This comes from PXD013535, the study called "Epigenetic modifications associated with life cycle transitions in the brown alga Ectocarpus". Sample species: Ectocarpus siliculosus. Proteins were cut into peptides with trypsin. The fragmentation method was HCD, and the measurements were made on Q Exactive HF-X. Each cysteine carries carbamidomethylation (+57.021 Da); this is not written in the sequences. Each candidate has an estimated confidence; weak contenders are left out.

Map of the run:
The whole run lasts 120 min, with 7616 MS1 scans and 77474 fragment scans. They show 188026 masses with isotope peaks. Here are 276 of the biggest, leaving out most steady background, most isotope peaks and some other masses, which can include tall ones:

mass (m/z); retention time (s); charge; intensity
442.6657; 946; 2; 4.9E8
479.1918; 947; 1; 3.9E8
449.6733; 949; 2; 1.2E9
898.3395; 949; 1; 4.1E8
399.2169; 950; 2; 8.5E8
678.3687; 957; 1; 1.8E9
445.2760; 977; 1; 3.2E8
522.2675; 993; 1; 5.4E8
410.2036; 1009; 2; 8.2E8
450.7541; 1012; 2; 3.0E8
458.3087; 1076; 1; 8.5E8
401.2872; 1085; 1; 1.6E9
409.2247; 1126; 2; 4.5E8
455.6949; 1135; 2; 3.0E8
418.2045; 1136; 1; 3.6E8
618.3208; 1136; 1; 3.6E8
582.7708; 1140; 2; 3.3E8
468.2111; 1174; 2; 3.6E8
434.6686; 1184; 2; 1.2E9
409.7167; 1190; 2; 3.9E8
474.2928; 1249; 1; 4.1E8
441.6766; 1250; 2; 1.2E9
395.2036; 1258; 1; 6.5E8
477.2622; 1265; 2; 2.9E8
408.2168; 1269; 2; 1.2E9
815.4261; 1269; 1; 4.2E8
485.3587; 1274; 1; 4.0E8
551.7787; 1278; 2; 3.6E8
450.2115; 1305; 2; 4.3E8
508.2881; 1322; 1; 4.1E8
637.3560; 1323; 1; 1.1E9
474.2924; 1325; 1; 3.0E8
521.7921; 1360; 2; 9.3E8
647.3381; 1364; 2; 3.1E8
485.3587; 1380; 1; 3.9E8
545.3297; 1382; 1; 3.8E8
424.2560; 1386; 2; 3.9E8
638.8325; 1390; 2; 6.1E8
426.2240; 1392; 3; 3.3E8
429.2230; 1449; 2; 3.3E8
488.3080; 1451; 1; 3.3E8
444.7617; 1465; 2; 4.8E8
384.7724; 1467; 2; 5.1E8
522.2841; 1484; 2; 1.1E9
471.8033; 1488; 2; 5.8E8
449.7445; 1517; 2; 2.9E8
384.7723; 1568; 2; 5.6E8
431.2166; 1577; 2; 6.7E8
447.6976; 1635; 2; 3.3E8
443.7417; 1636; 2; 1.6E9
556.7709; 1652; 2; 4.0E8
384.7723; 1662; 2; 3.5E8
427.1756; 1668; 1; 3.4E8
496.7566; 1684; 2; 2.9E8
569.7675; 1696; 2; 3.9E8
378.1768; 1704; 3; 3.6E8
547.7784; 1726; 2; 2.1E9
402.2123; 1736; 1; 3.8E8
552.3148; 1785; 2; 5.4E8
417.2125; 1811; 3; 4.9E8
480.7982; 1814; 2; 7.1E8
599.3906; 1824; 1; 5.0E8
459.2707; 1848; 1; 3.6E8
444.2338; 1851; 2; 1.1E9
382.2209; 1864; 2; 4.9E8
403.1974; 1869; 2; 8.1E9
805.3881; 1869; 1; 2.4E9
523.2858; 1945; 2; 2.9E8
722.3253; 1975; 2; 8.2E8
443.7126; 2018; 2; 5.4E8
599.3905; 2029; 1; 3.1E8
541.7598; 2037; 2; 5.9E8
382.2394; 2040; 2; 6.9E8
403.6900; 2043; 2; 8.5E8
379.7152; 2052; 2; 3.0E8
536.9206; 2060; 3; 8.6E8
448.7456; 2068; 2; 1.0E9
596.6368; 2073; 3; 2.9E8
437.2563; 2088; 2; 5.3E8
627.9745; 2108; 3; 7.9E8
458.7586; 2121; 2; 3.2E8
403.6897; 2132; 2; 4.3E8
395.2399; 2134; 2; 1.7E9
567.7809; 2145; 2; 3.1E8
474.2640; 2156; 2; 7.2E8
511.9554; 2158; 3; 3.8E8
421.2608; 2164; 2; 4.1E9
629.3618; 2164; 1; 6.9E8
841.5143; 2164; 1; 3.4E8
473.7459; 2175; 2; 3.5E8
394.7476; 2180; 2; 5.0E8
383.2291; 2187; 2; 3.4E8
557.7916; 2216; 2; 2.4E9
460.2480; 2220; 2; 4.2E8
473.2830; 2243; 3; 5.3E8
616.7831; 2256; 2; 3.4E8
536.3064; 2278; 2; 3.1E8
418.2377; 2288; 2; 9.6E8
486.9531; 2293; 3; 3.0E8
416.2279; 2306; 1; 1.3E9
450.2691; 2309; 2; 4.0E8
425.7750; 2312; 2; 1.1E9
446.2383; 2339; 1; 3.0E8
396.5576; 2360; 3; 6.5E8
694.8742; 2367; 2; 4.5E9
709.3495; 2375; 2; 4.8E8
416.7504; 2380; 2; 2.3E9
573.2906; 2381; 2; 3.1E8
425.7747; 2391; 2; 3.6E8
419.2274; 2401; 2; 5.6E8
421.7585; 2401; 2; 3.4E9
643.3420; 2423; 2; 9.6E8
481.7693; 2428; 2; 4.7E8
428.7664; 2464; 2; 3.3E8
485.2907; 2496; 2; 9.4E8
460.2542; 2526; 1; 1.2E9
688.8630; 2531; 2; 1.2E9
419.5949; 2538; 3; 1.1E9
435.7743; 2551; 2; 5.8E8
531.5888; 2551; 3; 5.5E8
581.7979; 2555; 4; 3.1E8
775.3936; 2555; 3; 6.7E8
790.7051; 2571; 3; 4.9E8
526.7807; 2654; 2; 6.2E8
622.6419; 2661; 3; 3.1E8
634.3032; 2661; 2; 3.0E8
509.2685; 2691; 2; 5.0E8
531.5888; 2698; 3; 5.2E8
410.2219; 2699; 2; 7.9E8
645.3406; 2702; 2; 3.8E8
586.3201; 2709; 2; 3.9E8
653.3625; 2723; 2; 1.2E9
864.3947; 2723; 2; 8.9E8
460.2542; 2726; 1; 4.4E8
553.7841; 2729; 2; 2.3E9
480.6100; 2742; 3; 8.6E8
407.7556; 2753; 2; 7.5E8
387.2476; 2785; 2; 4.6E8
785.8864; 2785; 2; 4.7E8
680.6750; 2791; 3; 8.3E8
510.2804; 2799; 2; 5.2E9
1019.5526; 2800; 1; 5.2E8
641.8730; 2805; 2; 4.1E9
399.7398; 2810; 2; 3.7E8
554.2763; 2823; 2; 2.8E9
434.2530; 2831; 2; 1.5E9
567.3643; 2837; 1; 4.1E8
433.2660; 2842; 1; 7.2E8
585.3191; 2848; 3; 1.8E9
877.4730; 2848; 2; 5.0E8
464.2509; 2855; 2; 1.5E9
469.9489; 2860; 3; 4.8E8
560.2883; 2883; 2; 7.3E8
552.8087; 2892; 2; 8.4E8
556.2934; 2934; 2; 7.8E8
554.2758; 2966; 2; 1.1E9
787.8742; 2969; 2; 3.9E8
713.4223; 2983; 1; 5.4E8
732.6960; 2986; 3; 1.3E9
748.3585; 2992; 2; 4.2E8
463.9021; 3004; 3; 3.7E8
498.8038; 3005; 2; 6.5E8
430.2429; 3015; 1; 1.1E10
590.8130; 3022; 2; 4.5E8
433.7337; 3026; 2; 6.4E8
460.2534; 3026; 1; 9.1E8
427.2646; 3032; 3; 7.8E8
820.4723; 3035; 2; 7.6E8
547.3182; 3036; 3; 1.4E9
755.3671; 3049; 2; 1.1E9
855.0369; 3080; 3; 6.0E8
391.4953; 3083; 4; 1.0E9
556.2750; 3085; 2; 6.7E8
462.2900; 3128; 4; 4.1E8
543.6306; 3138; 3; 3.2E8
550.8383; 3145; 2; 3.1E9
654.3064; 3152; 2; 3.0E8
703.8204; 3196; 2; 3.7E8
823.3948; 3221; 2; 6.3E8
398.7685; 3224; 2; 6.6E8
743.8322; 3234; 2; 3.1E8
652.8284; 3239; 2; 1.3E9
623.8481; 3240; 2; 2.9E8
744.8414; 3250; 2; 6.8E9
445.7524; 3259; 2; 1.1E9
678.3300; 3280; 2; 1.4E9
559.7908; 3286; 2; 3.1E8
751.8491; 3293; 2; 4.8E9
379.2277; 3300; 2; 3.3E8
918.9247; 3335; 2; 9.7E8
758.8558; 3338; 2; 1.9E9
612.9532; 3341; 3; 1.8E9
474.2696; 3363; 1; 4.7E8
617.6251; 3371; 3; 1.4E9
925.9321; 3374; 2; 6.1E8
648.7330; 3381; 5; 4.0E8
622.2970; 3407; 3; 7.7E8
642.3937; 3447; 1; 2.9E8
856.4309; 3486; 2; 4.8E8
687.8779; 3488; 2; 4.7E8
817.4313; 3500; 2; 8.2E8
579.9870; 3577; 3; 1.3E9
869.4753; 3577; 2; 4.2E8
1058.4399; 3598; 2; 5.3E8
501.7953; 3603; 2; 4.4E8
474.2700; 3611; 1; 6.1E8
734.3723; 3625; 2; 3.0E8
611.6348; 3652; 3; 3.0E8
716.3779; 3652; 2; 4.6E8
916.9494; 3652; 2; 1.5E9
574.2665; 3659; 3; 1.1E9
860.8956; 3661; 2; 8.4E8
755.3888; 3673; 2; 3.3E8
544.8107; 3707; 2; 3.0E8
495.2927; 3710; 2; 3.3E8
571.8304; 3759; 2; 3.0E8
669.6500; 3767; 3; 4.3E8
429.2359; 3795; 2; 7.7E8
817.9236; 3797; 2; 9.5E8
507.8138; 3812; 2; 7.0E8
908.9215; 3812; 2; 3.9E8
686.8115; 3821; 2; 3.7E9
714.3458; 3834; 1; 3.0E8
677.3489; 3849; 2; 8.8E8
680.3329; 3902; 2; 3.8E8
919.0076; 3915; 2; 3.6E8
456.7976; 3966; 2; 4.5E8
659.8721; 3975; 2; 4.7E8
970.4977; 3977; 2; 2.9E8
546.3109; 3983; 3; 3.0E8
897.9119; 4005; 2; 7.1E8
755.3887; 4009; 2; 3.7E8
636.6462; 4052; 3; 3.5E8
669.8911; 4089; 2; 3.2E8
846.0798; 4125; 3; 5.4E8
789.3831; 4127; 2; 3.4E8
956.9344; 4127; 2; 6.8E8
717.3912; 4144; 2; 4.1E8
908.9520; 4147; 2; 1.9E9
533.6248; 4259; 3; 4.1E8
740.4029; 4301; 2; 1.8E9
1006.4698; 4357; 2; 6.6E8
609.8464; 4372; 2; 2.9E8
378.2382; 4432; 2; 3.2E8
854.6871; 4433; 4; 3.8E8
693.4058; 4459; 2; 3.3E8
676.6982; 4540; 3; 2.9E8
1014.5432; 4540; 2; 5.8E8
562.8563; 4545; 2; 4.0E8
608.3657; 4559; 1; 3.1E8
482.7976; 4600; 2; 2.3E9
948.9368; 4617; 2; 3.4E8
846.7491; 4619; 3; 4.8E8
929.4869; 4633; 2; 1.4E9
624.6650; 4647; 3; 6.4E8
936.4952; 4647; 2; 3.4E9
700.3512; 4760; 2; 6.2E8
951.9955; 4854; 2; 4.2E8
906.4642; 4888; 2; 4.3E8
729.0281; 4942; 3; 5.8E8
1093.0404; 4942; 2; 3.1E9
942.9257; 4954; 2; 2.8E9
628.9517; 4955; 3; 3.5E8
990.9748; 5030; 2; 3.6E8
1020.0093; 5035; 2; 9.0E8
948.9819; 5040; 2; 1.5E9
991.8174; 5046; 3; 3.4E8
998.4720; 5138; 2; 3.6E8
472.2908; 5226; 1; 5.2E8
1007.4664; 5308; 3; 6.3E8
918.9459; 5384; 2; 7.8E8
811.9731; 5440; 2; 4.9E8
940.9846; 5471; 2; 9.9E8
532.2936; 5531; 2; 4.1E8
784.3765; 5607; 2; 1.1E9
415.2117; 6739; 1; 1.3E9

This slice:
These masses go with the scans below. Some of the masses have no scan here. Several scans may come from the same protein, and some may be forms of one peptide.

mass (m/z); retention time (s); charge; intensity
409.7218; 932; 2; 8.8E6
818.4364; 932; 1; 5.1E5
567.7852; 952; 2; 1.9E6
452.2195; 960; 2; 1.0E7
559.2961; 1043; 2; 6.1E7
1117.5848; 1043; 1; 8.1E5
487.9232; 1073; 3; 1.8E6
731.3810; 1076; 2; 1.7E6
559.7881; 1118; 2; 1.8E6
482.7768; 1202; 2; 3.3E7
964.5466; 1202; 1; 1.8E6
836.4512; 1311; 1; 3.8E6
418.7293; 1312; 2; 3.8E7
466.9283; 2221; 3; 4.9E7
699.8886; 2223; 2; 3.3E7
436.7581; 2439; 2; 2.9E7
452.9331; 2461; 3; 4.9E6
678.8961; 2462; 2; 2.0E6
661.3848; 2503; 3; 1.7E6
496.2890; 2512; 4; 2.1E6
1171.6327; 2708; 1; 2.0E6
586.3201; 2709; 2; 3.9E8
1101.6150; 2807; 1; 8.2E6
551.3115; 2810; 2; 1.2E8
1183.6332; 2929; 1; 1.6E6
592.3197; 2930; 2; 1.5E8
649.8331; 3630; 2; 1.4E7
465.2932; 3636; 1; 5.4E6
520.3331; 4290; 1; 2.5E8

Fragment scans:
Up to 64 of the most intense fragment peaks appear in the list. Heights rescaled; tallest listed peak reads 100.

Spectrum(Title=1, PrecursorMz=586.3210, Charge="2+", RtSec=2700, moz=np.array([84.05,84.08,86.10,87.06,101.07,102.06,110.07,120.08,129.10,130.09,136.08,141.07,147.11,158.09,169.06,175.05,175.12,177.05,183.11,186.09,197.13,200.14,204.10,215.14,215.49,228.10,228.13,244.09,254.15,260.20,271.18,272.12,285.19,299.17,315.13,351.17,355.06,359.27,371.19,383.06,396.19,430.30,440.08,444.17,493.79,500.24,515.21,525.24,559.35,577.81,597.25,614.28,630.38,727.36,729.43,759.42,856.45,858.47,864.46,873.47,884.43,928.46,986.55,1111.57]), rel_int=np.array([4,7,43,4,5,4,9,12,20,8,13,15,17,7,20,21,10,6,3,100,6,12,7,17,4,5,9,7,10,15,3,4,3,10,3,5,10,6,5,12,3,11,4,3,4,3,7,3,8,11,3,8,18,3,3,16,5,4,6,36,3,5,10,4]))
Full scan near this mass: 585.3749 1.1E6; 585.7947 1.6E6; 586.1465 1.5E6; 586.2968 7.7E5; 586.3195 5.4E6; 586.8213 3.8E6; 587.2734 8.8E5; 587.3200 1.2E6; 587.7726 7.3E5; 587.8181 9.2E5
Top hit: ANINEAEAVIK, probability 99%
Peaks accounted for:
imm E-H2O	84.05
imm K-NH3	84.08
imm L/I	86.10
imm N	87.06
imm E	102.06
y1-H2O	129.10
y1-NH3	130.09
y1	147.11
a2	158.09
b2-NH3	169.06
b2	186.09
internal NI-CO	200.14
internal NI	228.13
internal NE	244.09
y2	260.20
a3	271.18
internal AEA	272.12
b3	299.17
internal NEA	315.13
y3	359.27
internal AEAV	371.19
b4-NH3	396.19
y4	430.30
internal NEAE	444.17
y9²⁺	493.79
b5-NH3	525.24
y5	559.35
p-NH3²⁺	577.81
y6	630.38
y7	759.42
y8-NH3	856.45
y8	873.47
y9	986.55

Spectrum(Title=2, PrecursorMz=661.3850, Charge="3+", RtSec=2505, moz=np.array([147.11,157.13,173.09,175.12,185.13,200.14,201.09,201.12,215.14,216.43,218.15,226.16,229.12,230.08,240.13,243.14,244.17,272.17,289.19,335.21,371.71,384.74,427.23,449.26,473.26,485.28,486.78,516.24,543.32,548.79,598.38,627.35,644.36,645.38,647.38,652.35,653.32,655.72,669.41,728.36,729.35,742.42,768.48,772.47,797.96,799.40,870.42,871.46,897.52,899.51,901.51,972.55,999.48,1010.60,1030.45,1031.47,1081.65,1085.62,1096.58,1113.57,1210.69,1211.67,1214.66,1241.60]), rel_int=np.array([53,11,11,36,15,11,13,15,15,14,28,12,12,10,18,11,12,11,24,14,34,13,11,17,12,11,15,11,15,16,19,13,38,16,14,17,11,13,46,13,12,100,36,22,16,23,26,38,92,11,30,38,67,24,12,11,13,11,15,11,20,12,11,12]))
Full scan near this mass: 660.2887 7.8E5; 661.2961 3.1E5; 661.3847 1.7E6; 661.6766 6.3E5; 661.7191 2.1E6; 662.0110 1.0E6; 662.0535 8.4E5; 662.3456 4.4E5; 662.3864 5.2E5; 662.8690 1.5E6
Top hit: VRTQLAVEIAEKQQVAAK, probability 99%
Peaks accounted for:
y1	147.11
internal LA-CO	157.13
internal AE-CO	173.09
internal LA	185.13
y2-H2O	200.14
internal AE	201.09
y2-NH3	201.12
internal EI-CO	215.14
y2	218.15
internal VE	229.12
internal EI	243.14
y3	289.19
b6²⁺	335.21
b7²⁺	384.74
internal QQVA	427.23
b8²⁺	449.26
b4	485.28
y9²⁺	486.78
y10²⁺	543.32
b5	598.38
y6-NH3	627.35
p-NH3³⁺	655.72
b6	669.41
b7	768.48
y7	772.47
b14²⁺	797.96
b8	897.52
y8	901.51
y9	972.55
b9	1010.60
b10	1081.65
y10	1085.62
b11	1210.69
y11	1214.66

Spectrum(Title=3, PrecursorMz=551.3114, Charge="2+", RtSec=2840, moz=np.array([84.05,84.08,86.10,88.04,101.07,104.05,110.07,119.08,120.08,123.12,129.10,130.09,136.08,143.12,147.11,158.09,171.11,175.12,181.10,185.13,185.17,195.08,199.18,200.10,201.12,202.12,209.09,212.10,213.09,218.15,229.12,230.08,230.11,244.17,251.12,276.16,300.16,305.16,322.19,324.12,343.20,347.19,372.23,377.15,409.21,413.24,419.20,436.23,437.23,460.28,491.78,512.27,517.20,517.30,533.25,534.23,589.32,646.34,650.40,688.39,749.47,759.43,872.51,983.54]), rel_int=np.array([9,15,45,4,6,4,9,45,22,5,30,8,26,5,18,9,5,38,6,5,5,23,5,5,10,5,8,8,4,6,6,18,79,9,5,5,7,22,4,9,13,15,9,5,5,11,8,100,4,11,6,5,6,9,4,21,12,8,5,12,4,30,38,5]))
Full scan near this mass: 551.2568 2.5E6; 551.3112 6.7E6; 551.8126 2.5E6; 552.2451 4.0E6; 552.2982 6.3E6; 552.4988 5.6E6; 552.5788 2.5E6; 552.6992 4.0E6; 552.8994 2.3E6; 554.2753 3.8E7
Top hit: TQLAVEIAEK, probability 99%
Peaks accounted for:
imm E-H2O	84.05
imm K-NH3	84.08
imm L/I	86.10
imm Q	101.07
y1-H2O	129.10
y1-NH3	130.09
y1	147.11
a2	202.12
b2-H2O	212.10
b2-NH3	213.09
b2	230.11
y2	276.16
internal AVE	300.16
b3	343.20
y3	347.19
internal LAVE	413.24
y4	460.28
y9-H2O²⁺	491.78
y5	589.32
y6	688.39
y7	759.43
y8	872.51
y9-NH3	983.54

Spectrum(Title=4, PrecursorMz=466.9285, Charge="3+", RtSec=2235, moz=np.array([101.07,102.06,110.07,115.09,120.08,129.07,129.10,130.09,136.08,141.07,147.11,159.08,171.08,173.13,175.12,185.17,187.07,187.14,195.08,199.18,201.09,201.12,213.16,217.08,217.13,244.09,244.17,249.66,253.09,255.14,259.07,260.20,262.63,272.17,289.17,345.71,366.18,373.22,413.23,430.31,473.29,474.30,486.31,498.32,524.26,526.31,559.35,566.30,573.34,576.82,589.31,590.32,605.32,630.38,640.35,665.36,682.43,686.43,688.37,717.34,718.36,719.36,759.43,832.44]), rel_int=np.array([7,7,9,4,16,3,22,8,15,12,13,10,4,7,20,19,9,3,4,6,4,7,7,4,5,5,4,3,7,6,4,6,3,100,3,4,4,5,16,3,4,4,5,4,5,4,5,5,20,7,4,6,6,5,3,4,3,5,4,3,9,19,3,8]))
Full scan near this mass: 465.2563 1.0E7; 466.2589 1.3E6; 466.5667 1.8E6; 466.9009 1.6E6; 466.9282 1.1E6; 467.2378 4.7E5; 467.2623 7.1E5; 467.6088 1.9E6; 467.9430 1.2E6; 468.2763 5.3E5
Compared with scan 1, the neutral mass is about 227.14 Da heavier. The peaks in common include scan 1's y1, y2, y4, y5, y6 and y7. Shifted by that mass: that scan's b2 to 413.23 (b4 here), b3 to 526.31 (b5 here).
Top hit: ARANINEAEAVIK, probability 90%
Peaks accounted for:
imm E	102.06
y1-H2O	129.10
y1-NH3	130.09
y1	147.11
b5-NH3²⁺	255.14
y2	260.20
b4	413.23
y4	430.31
a5	498.32
b5	526.31
y5	559.35
y6	630.38
b6	640.35
y7	759.43

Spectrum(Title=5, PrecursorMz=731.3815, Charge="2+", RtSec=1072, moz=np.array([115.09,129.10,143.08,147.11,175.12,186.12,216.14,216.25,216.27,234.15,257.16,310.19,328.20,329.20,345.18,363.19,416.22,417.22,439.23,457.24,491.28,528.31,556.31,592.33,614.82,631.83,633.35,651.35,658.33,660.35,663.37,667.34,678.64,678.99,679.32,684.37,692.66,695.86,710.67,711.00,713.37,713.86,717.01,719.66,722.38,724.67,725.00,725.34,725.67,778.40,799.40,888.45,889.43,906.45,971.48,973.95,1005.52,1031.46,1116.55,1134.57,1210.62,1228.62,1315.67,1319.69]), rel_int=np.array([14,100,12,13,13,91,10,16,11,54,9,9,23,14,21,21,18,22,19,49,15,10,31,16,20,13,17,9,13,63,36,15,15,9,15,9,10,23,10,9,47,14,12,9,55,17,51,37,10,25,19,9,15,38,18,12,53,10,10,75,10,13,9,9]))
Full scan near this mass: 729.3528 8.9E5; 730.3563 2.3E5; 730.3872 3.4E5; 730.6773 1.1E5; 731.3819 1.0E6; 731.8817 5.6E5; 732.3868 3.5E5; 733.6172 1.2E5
Top hit: AAGKEVQDATKESK, probability 99%
Peaks accounted for:
a2	115.09
y1-H2O	129.10
b2	143.08
y1	147.11
internal GK	186.12
y2-H2O	216.14
y2	234.15
internal AGK	257.16
b4-H2O	310.19
b4	328.20
y3-H2O	345.18
y3	363.19
internal DATK	416.22
b5-H2O	439.23
b5	457.24
y4	491.28
a6	528.31
b6	556.31
y5	592.33
b12²⁺	614.82
y11²⁺	631.83
b13²⁺	658.33
y12²⁺	660.35
y6	663.37
b7-NH3	667.34
b7	684.37
y13²⁺	695.86
p-H2O²⁺	722.38
y7	778.40
b8	799.40
y8-H2O	888.45
y8-NH3	889.43
y8	906.45
b10	971.48
y9	1005.52
y10-H2O	1116.55
y10	1134.57
b12-H2O	1210.62
b12	1228.62
b13	1315.67
y12	1319.69

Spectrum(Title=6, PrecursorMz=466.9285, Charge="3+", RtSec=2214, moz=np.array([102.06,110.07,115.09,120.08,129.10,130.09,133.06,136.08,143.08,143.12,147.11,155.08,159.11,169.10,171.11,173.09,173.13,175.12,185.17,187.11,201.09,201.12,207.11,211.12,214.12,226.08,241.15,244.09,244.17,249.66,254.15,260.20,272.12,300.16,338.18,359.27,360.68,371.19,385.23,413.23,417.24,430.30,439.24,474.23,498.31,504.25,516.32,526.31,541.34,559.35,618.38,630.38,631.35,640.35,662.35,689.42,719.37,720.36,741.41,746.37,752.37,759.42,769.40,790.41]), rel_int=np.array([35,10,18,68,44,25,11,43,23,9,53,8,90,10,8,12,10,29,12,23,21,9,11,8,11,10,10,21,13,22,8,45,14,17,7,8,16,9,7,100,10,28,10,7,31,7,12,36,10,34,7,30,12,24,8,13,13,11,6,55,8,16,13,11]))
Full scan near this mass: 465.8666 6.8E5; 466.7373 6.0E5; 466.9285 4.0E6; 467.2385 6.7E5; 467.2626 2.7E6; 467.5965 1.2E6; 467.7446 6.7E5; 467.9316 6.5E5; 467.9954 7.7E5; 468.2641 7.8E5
The same precursor as scan 4 and at about the same time. Recurring here: scan 4's b5, b6, y1, y2, y4, y5, y6 and y7.
Top hit: ARANINEAEAVIK, probability 99%
Peaks accounted for:
imm E	102.06
y1-H2O	129.10
y1-NH3	130.09
y1	147.11
b4²⁺	207.11
b2-NH3	211.12
y2	260.20
internal AEA	272.12
internal EAV	300.16
y3	359.27
internal AEAV	371.19
a4	385.23
b4	413.23
y4	430.30
a5	498.31
b5	526.31
y5-H2O	541.34
y5	559.35
y6	630.38
b6	640.35
b7-NH3	752.37
y7	759.42
b7	769.40

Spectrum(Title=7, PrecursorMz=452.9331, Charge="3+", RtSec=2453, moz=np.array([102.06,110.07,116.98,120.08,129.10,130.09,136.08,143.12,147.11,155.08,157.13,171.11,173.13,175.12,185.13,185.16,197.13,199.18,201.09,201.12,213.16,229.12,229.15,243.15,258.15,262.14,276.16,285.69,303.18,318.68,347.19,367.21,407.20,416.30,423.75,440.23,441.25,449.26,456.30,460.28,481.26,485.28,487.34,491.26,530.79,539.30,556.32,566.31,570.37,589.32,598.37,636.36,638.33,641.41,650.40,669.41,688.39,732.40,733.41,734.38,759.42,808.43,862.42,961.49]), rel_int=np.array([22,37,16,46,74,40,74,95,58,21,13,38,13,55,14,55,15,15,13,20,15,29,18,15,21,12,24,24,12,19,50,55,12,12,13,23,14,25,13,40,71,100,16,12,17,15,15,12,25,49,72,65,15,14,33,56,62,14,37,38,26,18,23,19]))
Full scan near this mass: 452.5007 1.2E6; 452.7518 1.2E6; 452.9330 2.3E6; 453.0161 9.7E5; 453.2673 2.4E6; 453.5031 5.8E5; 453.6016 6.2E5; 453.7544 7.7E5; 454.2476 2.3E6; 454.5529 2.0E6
Against scan 3, the neutral mass is about 255.17 Da heavier. Recurring here: scan 3's y1, y2, y3, y4, y5, y6 and y7. Shifted by that mass: scan 3's b2 to 485.28 (b4 here), b3 to 598.37 (b5 here).
Top hit: VRTQLAVEIAEK, probability 99%
Peaks accounted for:
imm E	102.06
b2-NH3²⁺	120.08
y1-H2O	129.10
y1-NH3	130.09
y1	147.11
b4²⁺	243.15
y2-H2O	258.15
y2	276.16
y3	347.19
b8²⁺	449.26
y4	460.28
b4	485.28
a5	570.37
y5	589.32
b5	598.37
a6	641.41
b6	669.41
y6	688.39
y7	759.42

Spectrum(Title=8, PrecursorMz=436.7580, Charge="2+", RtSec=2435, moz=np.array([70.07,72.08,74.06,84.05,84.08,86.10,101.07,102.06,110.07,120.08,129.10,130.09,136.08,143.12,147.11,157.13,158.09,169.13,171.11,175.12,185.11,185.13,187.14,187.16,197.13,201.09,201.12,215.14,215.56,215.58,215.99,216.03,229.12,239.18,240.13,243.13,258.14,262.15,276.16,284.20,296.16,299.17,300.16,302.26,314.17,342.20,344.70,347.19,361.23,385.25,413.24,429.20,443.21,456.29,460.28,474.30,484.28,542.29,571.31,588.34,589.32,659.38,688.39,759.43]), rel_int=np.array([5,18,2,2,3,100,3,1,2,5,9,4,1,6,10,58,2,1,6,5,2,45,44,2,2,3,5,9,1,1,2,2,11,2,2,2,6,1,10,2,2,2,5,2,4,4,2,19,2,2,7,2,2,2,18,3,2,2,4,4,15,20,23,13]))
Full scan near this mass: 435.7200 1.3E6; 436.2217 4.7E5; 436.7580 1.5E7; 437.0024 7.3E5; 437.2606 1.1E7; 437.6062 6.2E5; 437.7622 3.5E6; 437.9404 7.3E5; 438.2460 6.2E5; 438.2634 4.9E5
Against scan 3, the neutral mass is about 229.11 Da lighter. Shared peaks include scan 3's y1, y2, y3, y4, y5, y6 and y7.
Top hit: LAVEIAEK, probability 99%
Peaks accounted for:
imm V	72.08
imm E-H2O	84.05
imm K-NH3	84.08
imm L/I	86.10
imm E	102.06
y1-H2O	129.10
y1-NH3	130.09
internal AV-CO	143.12
y1	147.11
a2	157.13
internal AV	171.11
b2	185.13
internal AE	201.09
internal VE-CO	201.12
internal EI-CO	215.14
internal VE	229.12
internal EI	243.13
y2-H2O	258.14
y2	276.16
b3	284.20
internal EIA-H2O	296.16
internal AVE	300.16
internal EIA	314.17
internal VEI	342.20
y6²⁺	344.70
y3	347.19
a4	385.25
b4	413.24
internal EIAE	443.21
y4	460.28
y5-H2O	571.31
y5	589.32
y6	688.39
y7	759.43

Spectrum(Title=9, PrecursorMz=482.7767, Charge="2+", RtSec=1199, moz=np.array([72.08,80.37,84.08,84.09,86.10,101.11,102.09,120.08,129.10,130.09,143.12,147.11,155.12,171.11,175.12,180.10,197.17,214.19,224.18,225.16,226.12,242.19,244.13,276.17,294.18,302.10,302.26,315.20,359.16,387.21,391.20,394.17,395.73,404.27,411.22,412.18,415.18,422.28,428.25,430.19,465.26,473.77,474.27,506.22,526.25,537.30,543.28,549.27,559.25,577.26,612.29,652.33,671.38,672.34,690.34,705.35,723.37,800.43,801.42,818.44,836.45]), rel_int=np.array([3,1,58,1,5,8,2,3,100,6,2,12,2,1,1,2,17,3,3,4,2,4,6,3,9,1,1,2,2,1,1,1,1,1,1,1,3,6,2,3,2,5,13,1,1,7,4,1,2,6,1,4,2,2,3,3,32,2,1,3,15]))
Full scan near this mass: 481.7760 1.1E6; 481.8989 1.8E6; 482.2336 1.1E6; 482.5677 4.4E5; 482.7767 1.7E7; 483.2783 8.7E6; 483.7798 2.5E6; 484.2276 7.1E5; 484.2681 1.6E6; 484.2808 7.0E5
Top hit: KIADDKFK, probability 99%
Peaks accounted for:
imm K-NH3	84.08
imm L/I	86.10
a1	101.11
imm F	120.08
y1-H2O	129.10
y1-NH3	130.09
y1	147.11
a2	214.19
b2-H2O	224.18
b2-NH3	225.16
b2	242.19
internal DK	244.13
y2-H2O	276.17
y2	294.18
internal ADD	302.10
internal DDK	359.16
internal DKF	391.20
y3-H2O	404.27
b4-NH3	411.22
internal IADD	415.18
y3	422.28
b4	428.25
internal ADDK	430.19
p-H2O²⁺	473.77
p-NH3²⁺	474.27
internal DDKF	506.22
b5-NH3	526.25
y4	537.30
b5	543.28
y5	652.33
b6	671.38
y6-H2O	705.35
y6	723.37
b7-H2O	800.43
b7-NH3	801.42
b7	818.44
y7	836.45

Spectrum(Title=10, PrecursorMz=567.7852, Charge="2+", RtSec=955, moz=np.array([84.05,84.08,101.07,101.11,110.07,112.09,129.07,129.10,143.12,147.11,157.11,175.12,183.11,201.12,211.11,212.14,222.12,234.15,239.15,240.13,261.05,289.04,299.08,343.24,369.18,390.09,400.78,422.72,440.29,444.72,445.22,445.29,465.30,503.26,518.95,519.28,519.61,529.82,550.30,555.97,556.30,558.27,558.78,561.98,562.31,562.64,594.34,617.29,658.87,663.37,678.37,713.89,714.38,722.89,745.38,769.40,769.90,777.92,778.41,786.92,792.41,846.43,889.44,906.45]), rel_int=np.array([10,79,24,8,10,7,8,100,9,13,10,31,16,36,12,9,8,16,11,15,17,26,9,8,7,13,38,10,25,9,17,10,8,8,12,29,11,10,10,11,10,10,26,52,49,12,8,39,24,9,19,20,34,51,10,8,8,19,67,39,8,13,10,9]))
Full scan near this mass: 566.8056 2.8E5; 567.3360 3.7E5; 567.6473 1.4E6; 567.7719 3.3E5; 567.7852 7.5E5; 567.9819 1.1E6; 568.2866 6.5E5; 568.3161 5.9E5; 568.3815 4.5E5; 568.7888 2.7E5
Against scan 5, this peptide measures about 327.19 Da lighter. Recurring here: scan 5's y1, y2, y6 and y8.
Top hit: EVQDATKESK, probability 70%
Peaks accounted for:
imm E-H2O	84.05
imm K-NH3	84.08
imm Q	101.07
imm K	101.11
y1-H2O	129.10
y1	147.11
a2	201.12
b2-H2O	211.11
y2	234.15
y8-H2O²⁺	444.72
y8-NH3²⁺	445.22
y9²⁺	503.26
p-H2O²⁺	558.78
y6	663.37
y8-NH3	889.44
y8	906.45

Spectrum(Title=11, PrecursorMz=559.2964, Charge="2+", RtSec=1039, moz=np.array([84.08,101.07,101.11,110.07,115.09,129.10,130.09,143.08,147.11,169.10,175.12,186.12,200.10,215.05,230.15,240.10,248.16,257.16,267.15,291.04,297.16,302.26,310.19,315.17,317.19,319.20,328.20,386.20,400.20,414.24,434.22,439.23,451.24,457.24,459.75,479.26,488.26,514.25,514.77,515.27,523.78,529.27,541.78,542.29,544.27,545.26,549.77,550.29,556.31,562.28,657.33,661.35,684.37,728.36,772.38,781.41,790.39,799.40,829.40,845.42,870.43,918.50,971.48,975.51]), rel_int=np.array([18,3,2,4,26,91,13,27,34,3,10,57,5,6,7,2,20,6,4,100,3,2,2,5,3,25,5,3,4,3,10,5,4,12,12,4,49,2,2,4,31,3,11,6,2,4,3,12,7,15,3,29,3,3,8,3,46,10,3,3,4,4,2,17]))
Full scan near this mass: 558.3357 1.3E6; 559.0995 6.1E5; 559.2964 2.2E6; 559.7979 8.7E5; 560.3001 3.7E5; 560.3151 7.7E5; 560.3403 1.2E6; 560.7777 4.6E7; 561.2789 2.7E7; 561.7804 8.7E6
Compared with scan 5, this peptide measures about 344.17 Da lighter. The peaks in common include scan 5's b2, b4, b5, b6, b7, b8, b10 and y1. Moved by the same mass: scan 5's y5 to 248.16 (y2 here), y6 to 319.20 (y3 here), y7 to 434.22 (y4 here), y8 to 562.28 (y5 here), y9 to 661.35 (y6 here).
Top hit: AAGKEVQDATK, probability 99%
Peaks accounted for:
imm K-NH3	84.08
imm Q	101.07
imm K	101.11
a2	115.09
y1-H2O	129.10
y1-NH3	130.09
b2	143.08
y1	147.11
internal GK	186.12
b3	200.10
y2-H2O	230.15
y2	248.16
internal AGK	257.16
internal GKE-H2O	297.16
b4-H2O	310.19
internal GKE	315.17
y3	319.20
b4	328.20
internal AGKE	386.20
b8²⁺	400.20
internal GKEV	414.24
y4	434.22
b5-H2O	439.23
y8-NH3²⁺	451.24
b5	457.24
y8²⁺	459.75
y9-H2O²⁺	479.26
y9²⁺	488.26
y10-H2O²⁺	514.77
y10-NH3²⁺	515.27
y10²⁺	523.78
y5-H2O	544.27
y5-NH3	545.26
p-H2O²⁺	550.29
b6	556.31
y5	562.28
y6	661.35
b7	684.37
y7-H2O	772.38
y7	790.39
b8	799.40
b9	870.43
b10	971.48
y9	975.51

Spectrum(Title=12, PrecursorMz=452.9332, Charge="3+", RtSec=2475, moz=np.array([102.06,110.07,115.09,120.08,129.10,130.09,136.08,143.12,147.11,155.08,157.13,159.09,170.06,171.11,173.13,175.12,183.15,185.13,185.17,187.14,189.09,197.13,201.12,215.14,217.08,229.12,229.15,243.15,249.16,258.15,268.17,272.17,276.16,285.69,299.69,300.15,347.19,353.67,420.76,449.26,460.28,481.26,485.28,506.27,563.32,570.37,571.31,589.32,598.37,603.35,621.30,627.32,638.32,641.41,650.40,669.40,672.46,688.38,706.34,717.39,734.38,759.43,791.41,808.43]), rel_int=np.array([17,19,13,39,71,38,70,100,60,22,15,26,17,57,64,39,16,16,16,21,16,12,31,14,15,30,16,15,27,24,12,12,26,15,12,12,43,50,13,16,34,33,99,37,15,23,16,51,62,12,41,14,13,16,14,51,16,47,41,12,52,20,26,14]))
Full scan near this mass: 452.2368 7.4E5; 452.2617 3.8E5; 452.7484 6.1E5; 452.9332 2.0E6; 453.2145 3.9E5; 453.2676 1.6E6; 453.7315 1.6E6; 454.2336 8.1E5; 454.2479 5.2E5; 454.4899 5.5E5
Same precursor as scan 7 and at about the same time. The peaks in common include scan 7's b8²⁺, y1, y2, y3, y4, y5, y6 and y7.
Top hit: VRTQLAVEIAEK, probability 99%
Peaks accounted for:
imm E	102.06
y1-H2O	129.10
y1-NH3	130.09
y1	147.11
b4²⁺	243.15
y2-H2O	258.15
y2	276.16
b5²⁺	299.69
y3	347.19
b8²⁺	449.26
y4	460.28
b4	485.28
a5	570.37
y5-H2O	571.31
y5	589.32
b5	598.37
a6	641.41
b6	669.40
y6	688.38
y7	759.43

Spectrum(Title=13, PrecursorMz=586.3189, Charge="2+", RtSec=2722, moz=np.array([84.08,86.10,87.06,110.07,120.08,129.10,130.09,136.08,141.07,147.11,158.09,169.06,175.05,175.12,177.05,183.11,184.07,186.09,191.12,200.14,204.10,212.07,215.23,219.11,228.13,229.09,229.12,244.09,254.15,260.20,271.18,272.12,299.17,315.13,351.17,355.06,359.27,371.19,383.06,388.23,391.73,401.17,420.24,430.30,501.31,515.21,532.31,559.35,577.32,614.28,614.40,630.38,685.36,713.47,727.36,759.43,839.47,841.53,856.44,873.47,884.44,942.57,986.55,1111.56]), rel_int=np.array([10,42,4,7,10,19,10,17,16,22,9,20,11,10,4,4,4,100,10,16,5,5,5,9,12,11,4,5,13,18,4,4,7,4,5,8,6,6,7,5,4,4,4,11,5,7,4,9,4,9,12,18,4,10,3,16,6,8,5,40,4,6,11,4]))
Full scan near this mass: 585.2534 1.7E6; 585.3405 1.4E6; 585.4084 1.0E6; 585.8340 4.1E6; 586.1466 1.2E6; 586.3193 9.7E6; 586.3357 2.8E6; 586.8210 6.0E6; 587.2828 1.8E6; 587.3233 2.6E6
Same precursor as scan 1 and at about the same time. Recurring here: scan 1's y2, y3, y4, y5, y6, y7, y8 and y9.
Top hit: ANINEAEAVIK, probability 99%
Peaks accounted for:
imm K-NH3	84.08
imm L/I	86.10
imm N	87.06
y1-H2O	129.10
y1-NH3	130.09
y1	147.11
a2	158.09
b2-NH3	169.06
b2	186.09
internal NI-CO	200.14
internal NI	228.13
internal NE	244.09
y2	260.20
a3	271.18
internal AEA	272.12
b3	299.17
internal NEA	315.13
y3	359.27
internal AEAV	371.19
internal EAEA	401.17
y4	430.30
y5	559.35
y6	630.38
y7	759.43
y8-NH3	856.44
y8	873.47
y9	986.55
Probably co-isolated: NNTQVLINVR, charge 2, m/z 585.83; its peaks: y1 175.12, b2 229.09, y3 388.23, y4 501.31, y5 614.40, y6 713.47, y7 841.53, y8 942.57

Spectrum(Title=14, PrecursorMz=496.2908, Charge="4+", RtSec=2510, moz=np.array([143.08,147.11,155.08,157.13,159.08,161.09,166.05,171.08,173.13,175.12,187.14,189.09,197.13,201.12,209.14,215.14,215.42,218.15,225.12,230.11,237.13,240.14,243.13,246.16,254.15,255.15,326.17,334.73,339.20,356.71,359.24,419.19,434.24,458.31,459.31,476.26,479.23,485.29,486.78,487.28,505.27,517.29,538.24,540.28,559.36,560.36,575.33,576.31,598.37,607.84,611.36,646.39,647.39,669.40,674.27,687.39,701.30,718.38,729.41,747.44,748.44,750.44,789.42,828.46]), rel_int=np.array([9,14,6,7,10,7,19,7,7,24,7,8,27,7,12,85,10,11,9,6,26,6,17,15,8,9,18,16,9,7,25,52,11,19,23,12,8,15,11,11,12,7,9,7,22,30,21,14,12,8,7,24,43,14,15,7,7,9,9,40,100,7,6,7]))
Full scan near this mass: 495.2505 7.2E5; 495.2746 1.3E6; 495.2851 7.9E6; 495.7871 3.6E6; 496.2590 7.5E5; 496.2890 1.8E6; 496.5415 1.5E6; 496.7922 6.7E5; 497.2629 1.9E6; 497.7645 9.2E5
Same neutral mass as scan 2, at another charge and at about the same time. Recurring here: scan 2's b4, b5, b6, y1, y2 and y9²⁺.
Top hit: VRTQLAVEIAEKQQVAAK, probability 90%
Peaks accounted for:
y1	147.11
y2-NH3	201.12
y2	218.15
b4	485.29
y9²⁺	486.78
b5	598.37
y11²⁺	607.84
b6	669.40

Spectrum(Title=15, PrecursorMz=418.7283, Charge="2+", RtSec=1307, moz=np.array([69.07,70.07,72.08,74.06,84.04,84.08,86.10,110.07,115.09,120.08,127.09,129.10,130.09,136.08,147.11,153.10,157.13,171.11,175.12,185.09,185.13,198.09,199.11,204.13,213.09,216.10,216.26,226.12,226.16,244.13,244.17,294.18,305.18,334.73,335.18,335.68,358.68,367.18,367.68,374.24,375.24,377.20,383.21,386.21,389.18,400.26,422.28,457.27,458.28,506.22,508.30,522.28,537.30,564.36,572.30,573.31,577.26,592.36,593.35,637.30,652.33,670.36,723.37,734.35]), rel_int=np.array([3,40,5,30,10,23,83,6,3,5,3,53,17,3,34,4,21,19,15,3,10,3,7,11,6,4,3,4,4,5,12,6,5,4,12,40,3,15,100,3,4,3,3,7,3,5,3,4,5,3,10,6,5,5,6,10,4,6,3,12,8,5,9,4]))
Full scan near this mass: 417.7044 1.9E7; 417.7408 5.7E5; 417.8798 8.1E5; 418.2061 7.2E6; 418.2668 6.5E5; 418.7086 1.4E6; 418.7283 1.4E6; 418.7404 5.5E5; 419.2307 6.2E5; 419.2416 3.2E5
Against scan 9, this peptide measures about 128.10 Da lighter. Shared peaks include scan 9's y1, y2, y3, y4, y5 and y6.
Top hit: IADDKFK, probability 95%
Peaks accounted for:
imm K-NH3	84.08
imm L/I	86.10
imm F	120.08
y1-H2O	129.10
y1-NH3	130.09
y1	147.11
a2	157.13
b2	185.13
y2	294.18
y3	422.28
internal DDKF	506.22
y4	537.30
y5	652.33
y6	723.37

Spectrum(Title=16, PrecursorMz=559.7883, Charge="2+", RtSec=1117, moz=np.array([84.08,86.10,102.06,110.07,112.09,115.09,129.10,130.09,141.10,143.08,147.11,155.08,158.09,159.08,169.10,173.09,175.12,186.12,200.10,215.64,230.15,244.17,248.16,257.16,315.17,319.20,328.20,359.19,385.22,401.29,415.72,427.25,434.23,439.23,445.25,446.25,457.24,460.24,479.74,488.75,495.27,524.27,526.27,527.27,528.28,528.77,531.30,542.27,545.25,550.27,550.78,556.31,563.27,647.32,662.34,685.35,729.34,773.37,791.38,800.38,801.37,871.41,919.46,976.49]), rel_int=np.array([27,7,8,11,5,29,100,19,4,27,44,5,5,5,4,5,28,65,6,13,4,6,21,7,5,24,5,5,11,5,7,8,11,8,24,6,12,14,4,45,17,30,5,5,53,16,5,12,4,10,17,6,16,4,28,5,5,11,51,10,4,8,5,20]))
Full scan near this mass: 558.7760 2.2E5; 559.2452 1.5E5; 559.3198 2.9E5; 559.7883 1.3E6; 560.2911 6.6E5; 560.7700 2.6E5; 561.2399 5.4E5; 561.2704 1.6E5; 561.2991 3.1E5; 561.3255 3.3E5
Relative to scan 11, this peptide measures about 0.98 Da heavier. The peaks in common include scan 11's b3, b4, b5, b6, y1, y2, y3 and y4. Shifted by that mass: that scan's b7 to 685.35, b8 to 800.38, b9 to 871.41, y5 to 563.27, y6 to 662.34.
Top hit: AAGKEVQ(+0.98)DATK, probability 99%
Peaks accounted for:
imm K-NH3	84.08
imm E	102.06
a2	115.09
y1-H2O	129.10
y1-NH3	130.09
b2	143.08
y1	147.11
internal AT-H2O	155.08
internal AT	173.09
internal GK	186.12
b3	200.10
y2-H2O	230.15
y2	248.16
internal AGK	257.16
internal GKE	315.17
y3	319.20
b4	328.20
y4	434.23
b5-H2O	439.23
b5	457.24
y8²⁺	460.24
y9-H2O²⁺	479.74
y9²⁺	488.75
y10²⁺	524.27
y5-H2O	545.25
p-H2O²⁺	550.78
b6	556.31
y5	563.27
y6	662.34
b7	685.35
y7-H2O	773.37
y7	791.38
b8	800.38
b9	871.41
y9	976.49

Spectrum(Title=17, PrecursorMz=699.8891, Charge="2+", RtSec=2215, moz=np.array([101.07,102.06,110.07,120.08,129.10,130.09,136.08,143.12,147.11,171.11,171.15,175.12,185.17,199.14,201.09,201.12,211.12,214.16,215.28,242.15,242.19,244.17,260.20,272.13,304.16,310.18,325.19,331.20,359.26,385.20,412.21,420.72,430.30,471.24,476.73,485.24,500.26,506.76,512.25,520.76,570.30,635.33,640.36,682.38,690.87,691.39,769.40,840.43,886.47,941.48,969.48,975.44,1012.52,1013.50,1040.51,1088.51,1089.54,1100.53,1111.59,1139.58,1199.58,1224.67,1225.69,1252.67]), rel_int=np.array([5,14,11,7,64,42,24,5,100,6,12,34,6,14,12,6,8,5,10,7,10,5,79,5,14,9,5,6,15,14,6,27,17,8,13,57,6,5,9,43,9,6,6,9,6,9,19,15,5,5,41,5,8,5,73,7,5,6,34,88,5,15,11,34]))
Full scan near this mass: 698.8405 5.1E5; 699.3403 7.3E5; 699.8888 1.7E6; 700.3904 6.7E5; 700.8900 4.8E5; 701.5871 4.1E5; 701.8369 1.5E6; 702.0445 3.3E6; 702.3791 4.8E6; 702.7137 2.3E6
The same neutral mass as scan 4, at another charge and at about the same time. The peaks in common include scan 4's b6, y1, y2 and y4.
Top hit: ARANINEAEAVIK, probability 99%
Peaks accounted for:
imm E	102.06
y1-H2O	129.10
y1-NH3	130.09
internal AV-CO	143.12
y1	147.11
internal AV	171.11
internal EA	201.09
b2-NH3	211.12
y2-H2O	242.19
y2	260.20
internal AEA	272.13
y3	359.26
b7²⁺	385.20
b8-NH3²⁺	412.21
b8²⁺	420.72
y4	430.30
b9-NH3²⁺	476.73
b9²⁺	485.24
b10-NH3²⁺	512.25
b10²⁺	520.76
b11²⁺	570.30
b6	640.36
b7	769.40
b8	840.43
a9	941.48
b9	969.48
a10	1012.52
b10	1040.51
a11	1111.59
b11	1139.58
a12	1224.67
b12	1252.67

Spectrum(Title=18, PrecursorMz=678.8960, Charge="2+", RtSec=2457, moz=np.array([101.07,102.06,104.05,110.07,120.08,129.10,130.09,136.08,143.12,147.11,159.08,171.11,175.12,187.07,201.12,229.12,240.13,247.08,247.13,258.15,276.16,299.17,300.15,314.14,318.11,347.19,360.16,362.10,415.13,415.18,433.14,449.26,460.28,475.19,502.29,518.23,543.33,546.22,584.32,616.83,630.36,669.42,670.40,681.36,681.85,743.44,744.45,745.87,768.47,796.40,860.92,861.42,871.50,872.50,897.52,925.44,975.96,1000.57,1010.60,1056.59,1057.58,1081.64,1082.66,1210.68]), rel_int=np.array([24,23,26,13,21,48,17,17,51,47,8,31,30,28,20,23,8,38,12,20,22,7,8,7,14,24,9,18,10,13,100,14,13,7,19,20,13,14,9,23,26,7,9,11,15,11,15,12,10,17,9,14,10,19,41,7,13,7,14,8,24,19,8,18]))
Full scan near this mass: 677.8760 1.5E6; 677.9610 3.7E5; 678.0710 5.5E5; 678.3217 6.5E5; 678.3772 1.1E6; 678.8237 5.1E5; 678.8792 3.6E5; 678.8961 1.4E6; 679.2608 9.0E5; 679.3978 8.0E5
Same neutral mass as scan 7, in a different charge state and at about the same time. Recurring here: that scan's b8²⁺, y1, y2, y3 and y4.
Top hit: VRTQLAVEIAEK, probability 99%
Peaks accounted for:
imm Q	101.07
imm E	102.06
y1-H2O	129.10
y1-NH3	130.09
y1	147.11
y2-H2O	258.15
y2	276.16
y3	347.19
b8²⁺	449.26
y4	460.28
b7	768.47
y8	872.50
b8	897.52
y9	1000.57
b9	1010.60
b10	1081.64
b11	1210.68
Probably co-isolated: GLQGQQISPTAVR, charge 2, m/z 677.88; its peaks: b2 171.11, y1 175.12, b3 299.17, y5 543.33, y6 630.36, y7 743.44, y8 871.50

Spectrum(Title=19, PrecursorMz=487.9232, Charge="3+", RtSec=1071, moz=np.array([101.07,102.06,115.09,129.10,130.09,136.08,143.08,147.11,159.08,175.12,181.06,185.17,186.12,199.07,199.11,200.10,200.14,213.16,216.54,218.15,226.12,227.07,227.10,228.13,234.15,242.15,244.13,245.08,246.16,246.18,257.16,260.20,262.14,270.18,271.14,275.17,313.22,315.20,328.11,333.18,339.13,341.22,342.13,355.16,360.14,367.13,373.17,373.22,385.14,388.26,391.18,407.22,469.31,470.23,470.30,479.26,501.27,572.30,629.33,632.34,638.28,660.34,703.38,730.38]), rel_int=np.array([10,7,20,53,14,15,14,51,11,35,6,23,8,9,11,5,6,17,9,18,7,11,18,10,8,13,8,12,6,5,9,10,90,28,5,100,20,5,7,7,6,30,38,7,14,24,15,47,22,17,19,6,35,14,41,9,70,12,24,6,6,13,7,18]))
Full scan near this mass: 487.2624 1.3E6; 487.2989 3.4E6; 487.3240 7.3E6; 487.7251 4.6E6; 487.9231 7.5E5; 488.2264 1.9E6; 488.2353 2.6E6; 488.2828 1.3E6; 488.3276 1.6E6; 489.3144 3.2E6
The same neutral mass as scan 5, in a different charge state and at about the same time. Recurring here: scan 5's b2, y1, y2 and y12²⁺.
Top hit: AAGKEVQDATKESK, probability 90%
Peaks accounted for:
imm Q	101.07
imm E	102.06
a2	115.09
y1-H2O	129.10
y1-NH3	130.09
b2	143.08
y1	147.11
b3	200.10
y2	234.15
y12²⁺	660.34

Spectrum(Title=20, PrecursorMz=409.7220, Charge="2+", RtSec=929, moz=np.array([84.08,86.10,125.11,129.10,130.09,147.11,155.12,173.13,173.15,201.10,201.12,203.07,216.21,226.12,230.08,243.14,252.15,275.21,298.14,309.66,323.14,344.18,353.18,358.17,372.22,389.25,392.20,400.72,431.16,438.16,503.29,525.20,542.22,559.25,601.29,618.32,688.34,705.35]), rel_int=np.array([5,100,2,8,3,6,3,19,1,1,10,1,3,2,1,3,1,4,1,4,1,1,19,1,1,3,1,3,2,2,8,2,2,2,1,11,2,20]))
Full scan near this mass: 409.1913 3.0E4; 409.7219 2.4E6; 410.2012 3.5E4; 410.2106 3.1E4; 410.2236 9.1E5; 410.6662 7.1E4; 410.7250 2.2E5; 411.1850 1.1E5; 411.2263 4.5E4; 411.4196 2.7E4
Top hit: LSDNNKK, probability 99%
Peaks accounted for:
imm K-NH3	84.08
imm L/I	86.10
y1-H2O	129.10
y1-NH3	130.09
y1	147.11
a2	173.13
b2	201.12
internal SD	203.07
internal DN	230.08
internal NK	243.14
y4²⁺	252.15
y2	275.21
b3-H2O	298.14
y5²⁺	309.66
y6-H2O²⁺	344.18
y6²⁺	353.18
y3-NH3	372.22
y3	389.25
p-H2O²⁺	400.72
y4	503.29
y5-NH3	601.29
y5	618.32
y6	705.35

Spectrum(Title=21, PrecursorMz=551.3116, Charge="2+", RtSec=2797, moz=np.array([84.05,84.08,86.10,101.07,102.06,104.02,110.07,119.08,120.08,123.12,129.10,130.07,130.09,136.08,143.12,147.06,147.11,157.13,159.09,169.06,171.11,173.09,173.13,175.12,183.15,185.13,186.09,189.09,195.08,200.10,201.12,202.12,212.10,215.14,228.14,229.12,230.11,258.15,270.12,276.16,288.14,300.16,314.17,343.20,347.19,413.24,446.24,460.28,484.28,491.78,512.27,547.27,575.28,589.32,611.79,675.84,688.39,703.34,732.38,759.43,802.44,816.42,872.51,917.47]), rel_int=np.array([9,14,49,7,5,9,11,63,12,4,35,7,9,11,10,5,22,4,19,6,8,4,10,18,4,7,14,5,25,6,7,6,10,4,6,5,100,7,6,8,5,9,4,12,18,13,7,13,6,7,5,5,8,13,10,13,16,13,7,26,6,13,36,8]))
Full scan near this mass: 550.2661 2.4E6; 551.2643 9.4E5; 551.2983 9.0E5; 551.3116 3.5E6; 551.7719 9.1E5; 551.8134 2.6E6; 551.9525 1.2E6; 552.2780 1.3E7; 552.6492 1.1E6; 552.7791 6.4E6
The same precursor as scan 3. Shared peaks include that scan's y1, y2, y3, y4, y5, y6, y7 and y8.
Top hit: TQLAVEIAEK, probability 99%
Peaks accounted for:
imm E-H2O	84.05
imm K-NH3	84.08
imm L/I	86.10
imm Q	101.07
imm E	102.06
y1-H2O	129.10
y1-NH3	130.09
internal AV-CO	143.12
y1	147.11
internal LA-CO	157.13
internal AV	171.11
internal LA	185.13
internal VE-CO	201.12
a2	202.12
b2-H2O	212.10
internal VE	229.12
b2	230.11
y2-H2O	258.15
y2	276.16
internal AVE	300.16
internal EIA	314.17
b3	343.20
y3	347.19
internal LAVE	413.24
y4	460.28
y9-H2O²⁺	491.78
y5	589.32
y6	688.39
y7	759.43
y8	872.51
Probably co-isolated: WTIQEAAER, charge 2, m/z 552.28; its peaks: y1 175.12, b2 288.14, y4 446.24, y5 575.28, y6 703.34, y7 816.42, y8 917.47

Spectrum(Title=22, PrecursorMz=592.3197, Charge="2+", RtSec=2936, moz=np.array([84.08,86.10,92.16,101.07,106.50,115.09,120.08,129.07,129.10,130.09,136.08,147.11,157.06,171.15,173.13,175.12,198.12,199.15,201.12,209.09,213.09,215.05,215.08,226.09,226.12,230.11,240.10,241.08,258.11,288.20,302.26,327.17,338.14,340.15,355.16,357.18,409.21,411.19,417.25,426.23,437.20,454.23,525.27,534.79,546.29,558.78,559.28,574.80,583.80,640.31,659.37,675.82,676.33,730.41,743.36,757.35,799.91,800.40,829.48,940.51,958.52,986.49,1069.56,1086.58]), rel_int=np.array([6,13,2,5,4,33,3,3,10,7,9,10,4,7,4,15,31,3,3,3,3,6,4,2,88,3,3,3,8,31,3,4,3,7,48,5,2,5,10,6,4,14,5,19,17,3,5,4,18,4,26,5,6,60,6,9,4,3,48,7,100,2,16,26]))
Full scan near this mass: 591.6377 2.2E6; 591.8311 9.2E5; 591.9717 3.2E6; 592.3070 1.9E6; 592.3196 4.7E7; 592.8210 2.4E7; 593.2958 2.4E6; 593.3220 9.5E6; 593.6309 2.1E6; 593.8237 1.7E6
Top hit: PQEVALEEIR, probability 99%
Peaks accounted for:
imm L/I	86.10
imm Q	101.07
y1	175.12
a2	198.12
b2-NH3	209.09
b2	226.12
internal QE-CO	230.11
internal QE-H2O	240.10
internal QE	258.11
y2	288.20
a3	327.17
b3-NH3	338.14
b3	355.16
internal QEV	357.18
y3	417.25
a4	426.23
b4-NH3	437.20
b4	454.23
b5	525.27
y9-H2O²⁺	534.79
y4	546.29
p-NH3²⁺	583.80
y5	659.37
y6	730.41
y7	829.48
y8-H2O	940.51
y8	958.52
y9-NH3	1069.56
y9	1086.58

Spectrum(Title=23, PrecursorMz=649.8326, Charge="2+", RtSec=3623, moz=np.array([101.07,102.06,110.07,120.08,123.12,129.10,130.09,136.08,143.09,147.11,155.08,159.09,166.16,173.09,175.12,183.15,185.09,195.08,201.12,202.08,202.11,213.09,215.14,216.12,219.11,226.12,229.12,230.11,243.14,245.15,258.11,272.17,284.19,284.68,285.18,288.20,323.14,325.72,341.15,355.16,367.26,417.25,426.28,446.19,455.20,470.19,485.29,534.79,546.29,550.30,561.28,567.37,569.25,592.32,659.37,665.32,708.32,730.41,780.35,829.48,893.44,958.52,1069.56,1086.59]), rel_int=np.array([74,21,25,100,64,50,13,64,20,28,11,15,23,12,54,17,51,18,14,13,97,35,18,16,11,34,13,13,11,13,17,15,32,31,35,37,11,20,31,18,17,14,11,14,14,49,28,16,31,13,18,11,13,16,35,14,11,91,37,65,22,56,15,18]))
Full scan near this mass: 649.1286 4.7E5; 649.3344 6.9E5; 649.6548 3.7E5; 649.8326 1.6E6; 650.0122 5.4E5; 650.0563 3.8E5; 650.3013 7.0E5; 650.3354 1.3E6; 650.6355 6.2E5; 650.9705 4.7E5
Compared with scan 22, the neutral mass is about 115.03 Da heavier. Recurring here: that scan's y2, y3, y4, y5, y6, y7, y8 and y9. Moved by the same mass: scan 22's b2 to 341.15 (b3 here), b3 to 470.19 (b4 here).
Top hit: DPQEVALEEIR, probability 99%
Peaks accounted for:
imm Q	101.07
imm E	102.06
y1	175.12
a2	185.09
b2-H2O	195.08
b2	213.09
y2	288.20
b3-H2O	323.14
b3	341.15
internal PQE	355.16
y3	417.25
b4	470.19
y9-H2O²⁺	534.79
y4	546.29
y10²⁺	592.32
y5	659.37
y6	730.41
y7	829.48
y8	958.52
y9-NH3	1069.56
y9	1086.59

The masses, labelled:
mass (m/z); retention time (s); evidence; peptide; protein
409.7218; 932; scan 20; LSDNNKK; Uncharacterized protein (D8LCQ4)
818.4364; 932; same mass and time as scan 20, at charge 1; LSDNNKK; Uncharacterized protein (D8LCQ4)
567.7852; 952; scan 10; EVQDATKESK (uncertain); Uncharacterized protein (D8LCQ4), if the peptide is right
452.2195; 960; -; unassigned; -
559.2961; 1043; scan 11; AAGKEVQDATK; Uncharacterized protein (D8LCQ4)
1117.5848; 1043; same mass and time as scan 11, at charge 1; AAGKEVQDATK; Uncharacterized protein (D8LCQ4)
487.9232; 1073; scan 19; AAGKEVQDATKESK; Uncharacterized protein (D8LCQ4)
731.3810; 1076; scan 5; AAGKEVQDATKESK; Uncharacterized protein (D8LCQ4)
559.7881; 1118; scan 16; AAGKEVQ(+0.98)DATK; Uncharacterized protein (D8LCQ4)
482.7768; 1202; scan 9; KIADDKFK; Uncharacterized protein (D8LCQ4)
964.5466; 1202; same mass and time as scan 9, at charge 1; KIADDKFK; Uncharacterized protein (D8LCQ4)
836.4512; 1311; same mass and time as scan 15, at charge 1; IADDKFK; Uncharacterized protein (D8LCQ4)
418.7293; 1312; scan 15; IADDKFK; Uncharacterized protein (D8LCQ4)
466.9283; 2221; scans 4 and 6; ARANINEAEAVIK; Uncharacterized protein (D8LCQ4)
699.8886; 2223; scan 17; ARANINEAEAVIK; Uncharacterized protein (D8LCQ4)
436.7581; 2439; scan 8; LAVEIAEK; Uncharacterized protein (D8LCQ4)
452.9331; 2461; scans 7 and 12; VRTQLAVEIAEK; Uncharacterized protein (D8LCQ4)
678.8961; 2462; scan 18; VRTQLAVEIAEK; Uncharacterized protein (D8LCQ4)
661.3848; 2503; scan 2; VRTQLAVEIAEKQQVAAK; Uncharacterized protein (D8LCQ4)
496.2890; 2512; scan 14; VRTQLAVEIAEKQQVAAK; Uncharacterized protein (D8LCQ4)
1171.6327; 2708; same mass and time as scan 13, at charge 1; ANINEAEAVIK; Uncharacterized protein (D8LCQ4)
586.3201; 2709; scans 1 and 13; ANINEAEAVIK; Uncharacterized protein (D8LCQ4)
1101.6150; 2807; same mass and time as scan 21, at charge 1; TQLAVEIAEK; Uncharacterized protein (D8LCQ4)
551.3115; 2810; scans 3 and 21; TQLAVEIAEK; Uncharacterized protein (D8LCQ4)
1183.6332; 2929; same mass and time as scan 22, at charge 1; PQEVALEEIR; Uncharacterized protein (D8LCQ4)
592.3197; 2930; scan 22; PQEVALEEIR; Uncharacterized protein (D8LCQ4)
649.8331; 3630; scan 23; DPQEVALEEIR; Uncharacterized protein (D8LCQ4)
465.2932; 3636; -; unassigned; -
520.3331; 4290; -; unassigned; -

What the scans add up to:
- Scans 1, 2, 3, 4, 5, 6, 7, 8, 9, 11, 12, 13, 14, 15, 16, 17, 18, 19, 20, 21, 22 and 23: 13 peptides of Uncharacterized protein (Esi_0011_0154, D8LCQ4). These scans cover residues 304-314, 338-344, 351-358 and 367-411 of its 1268 residues. Scan 10 may belong here too.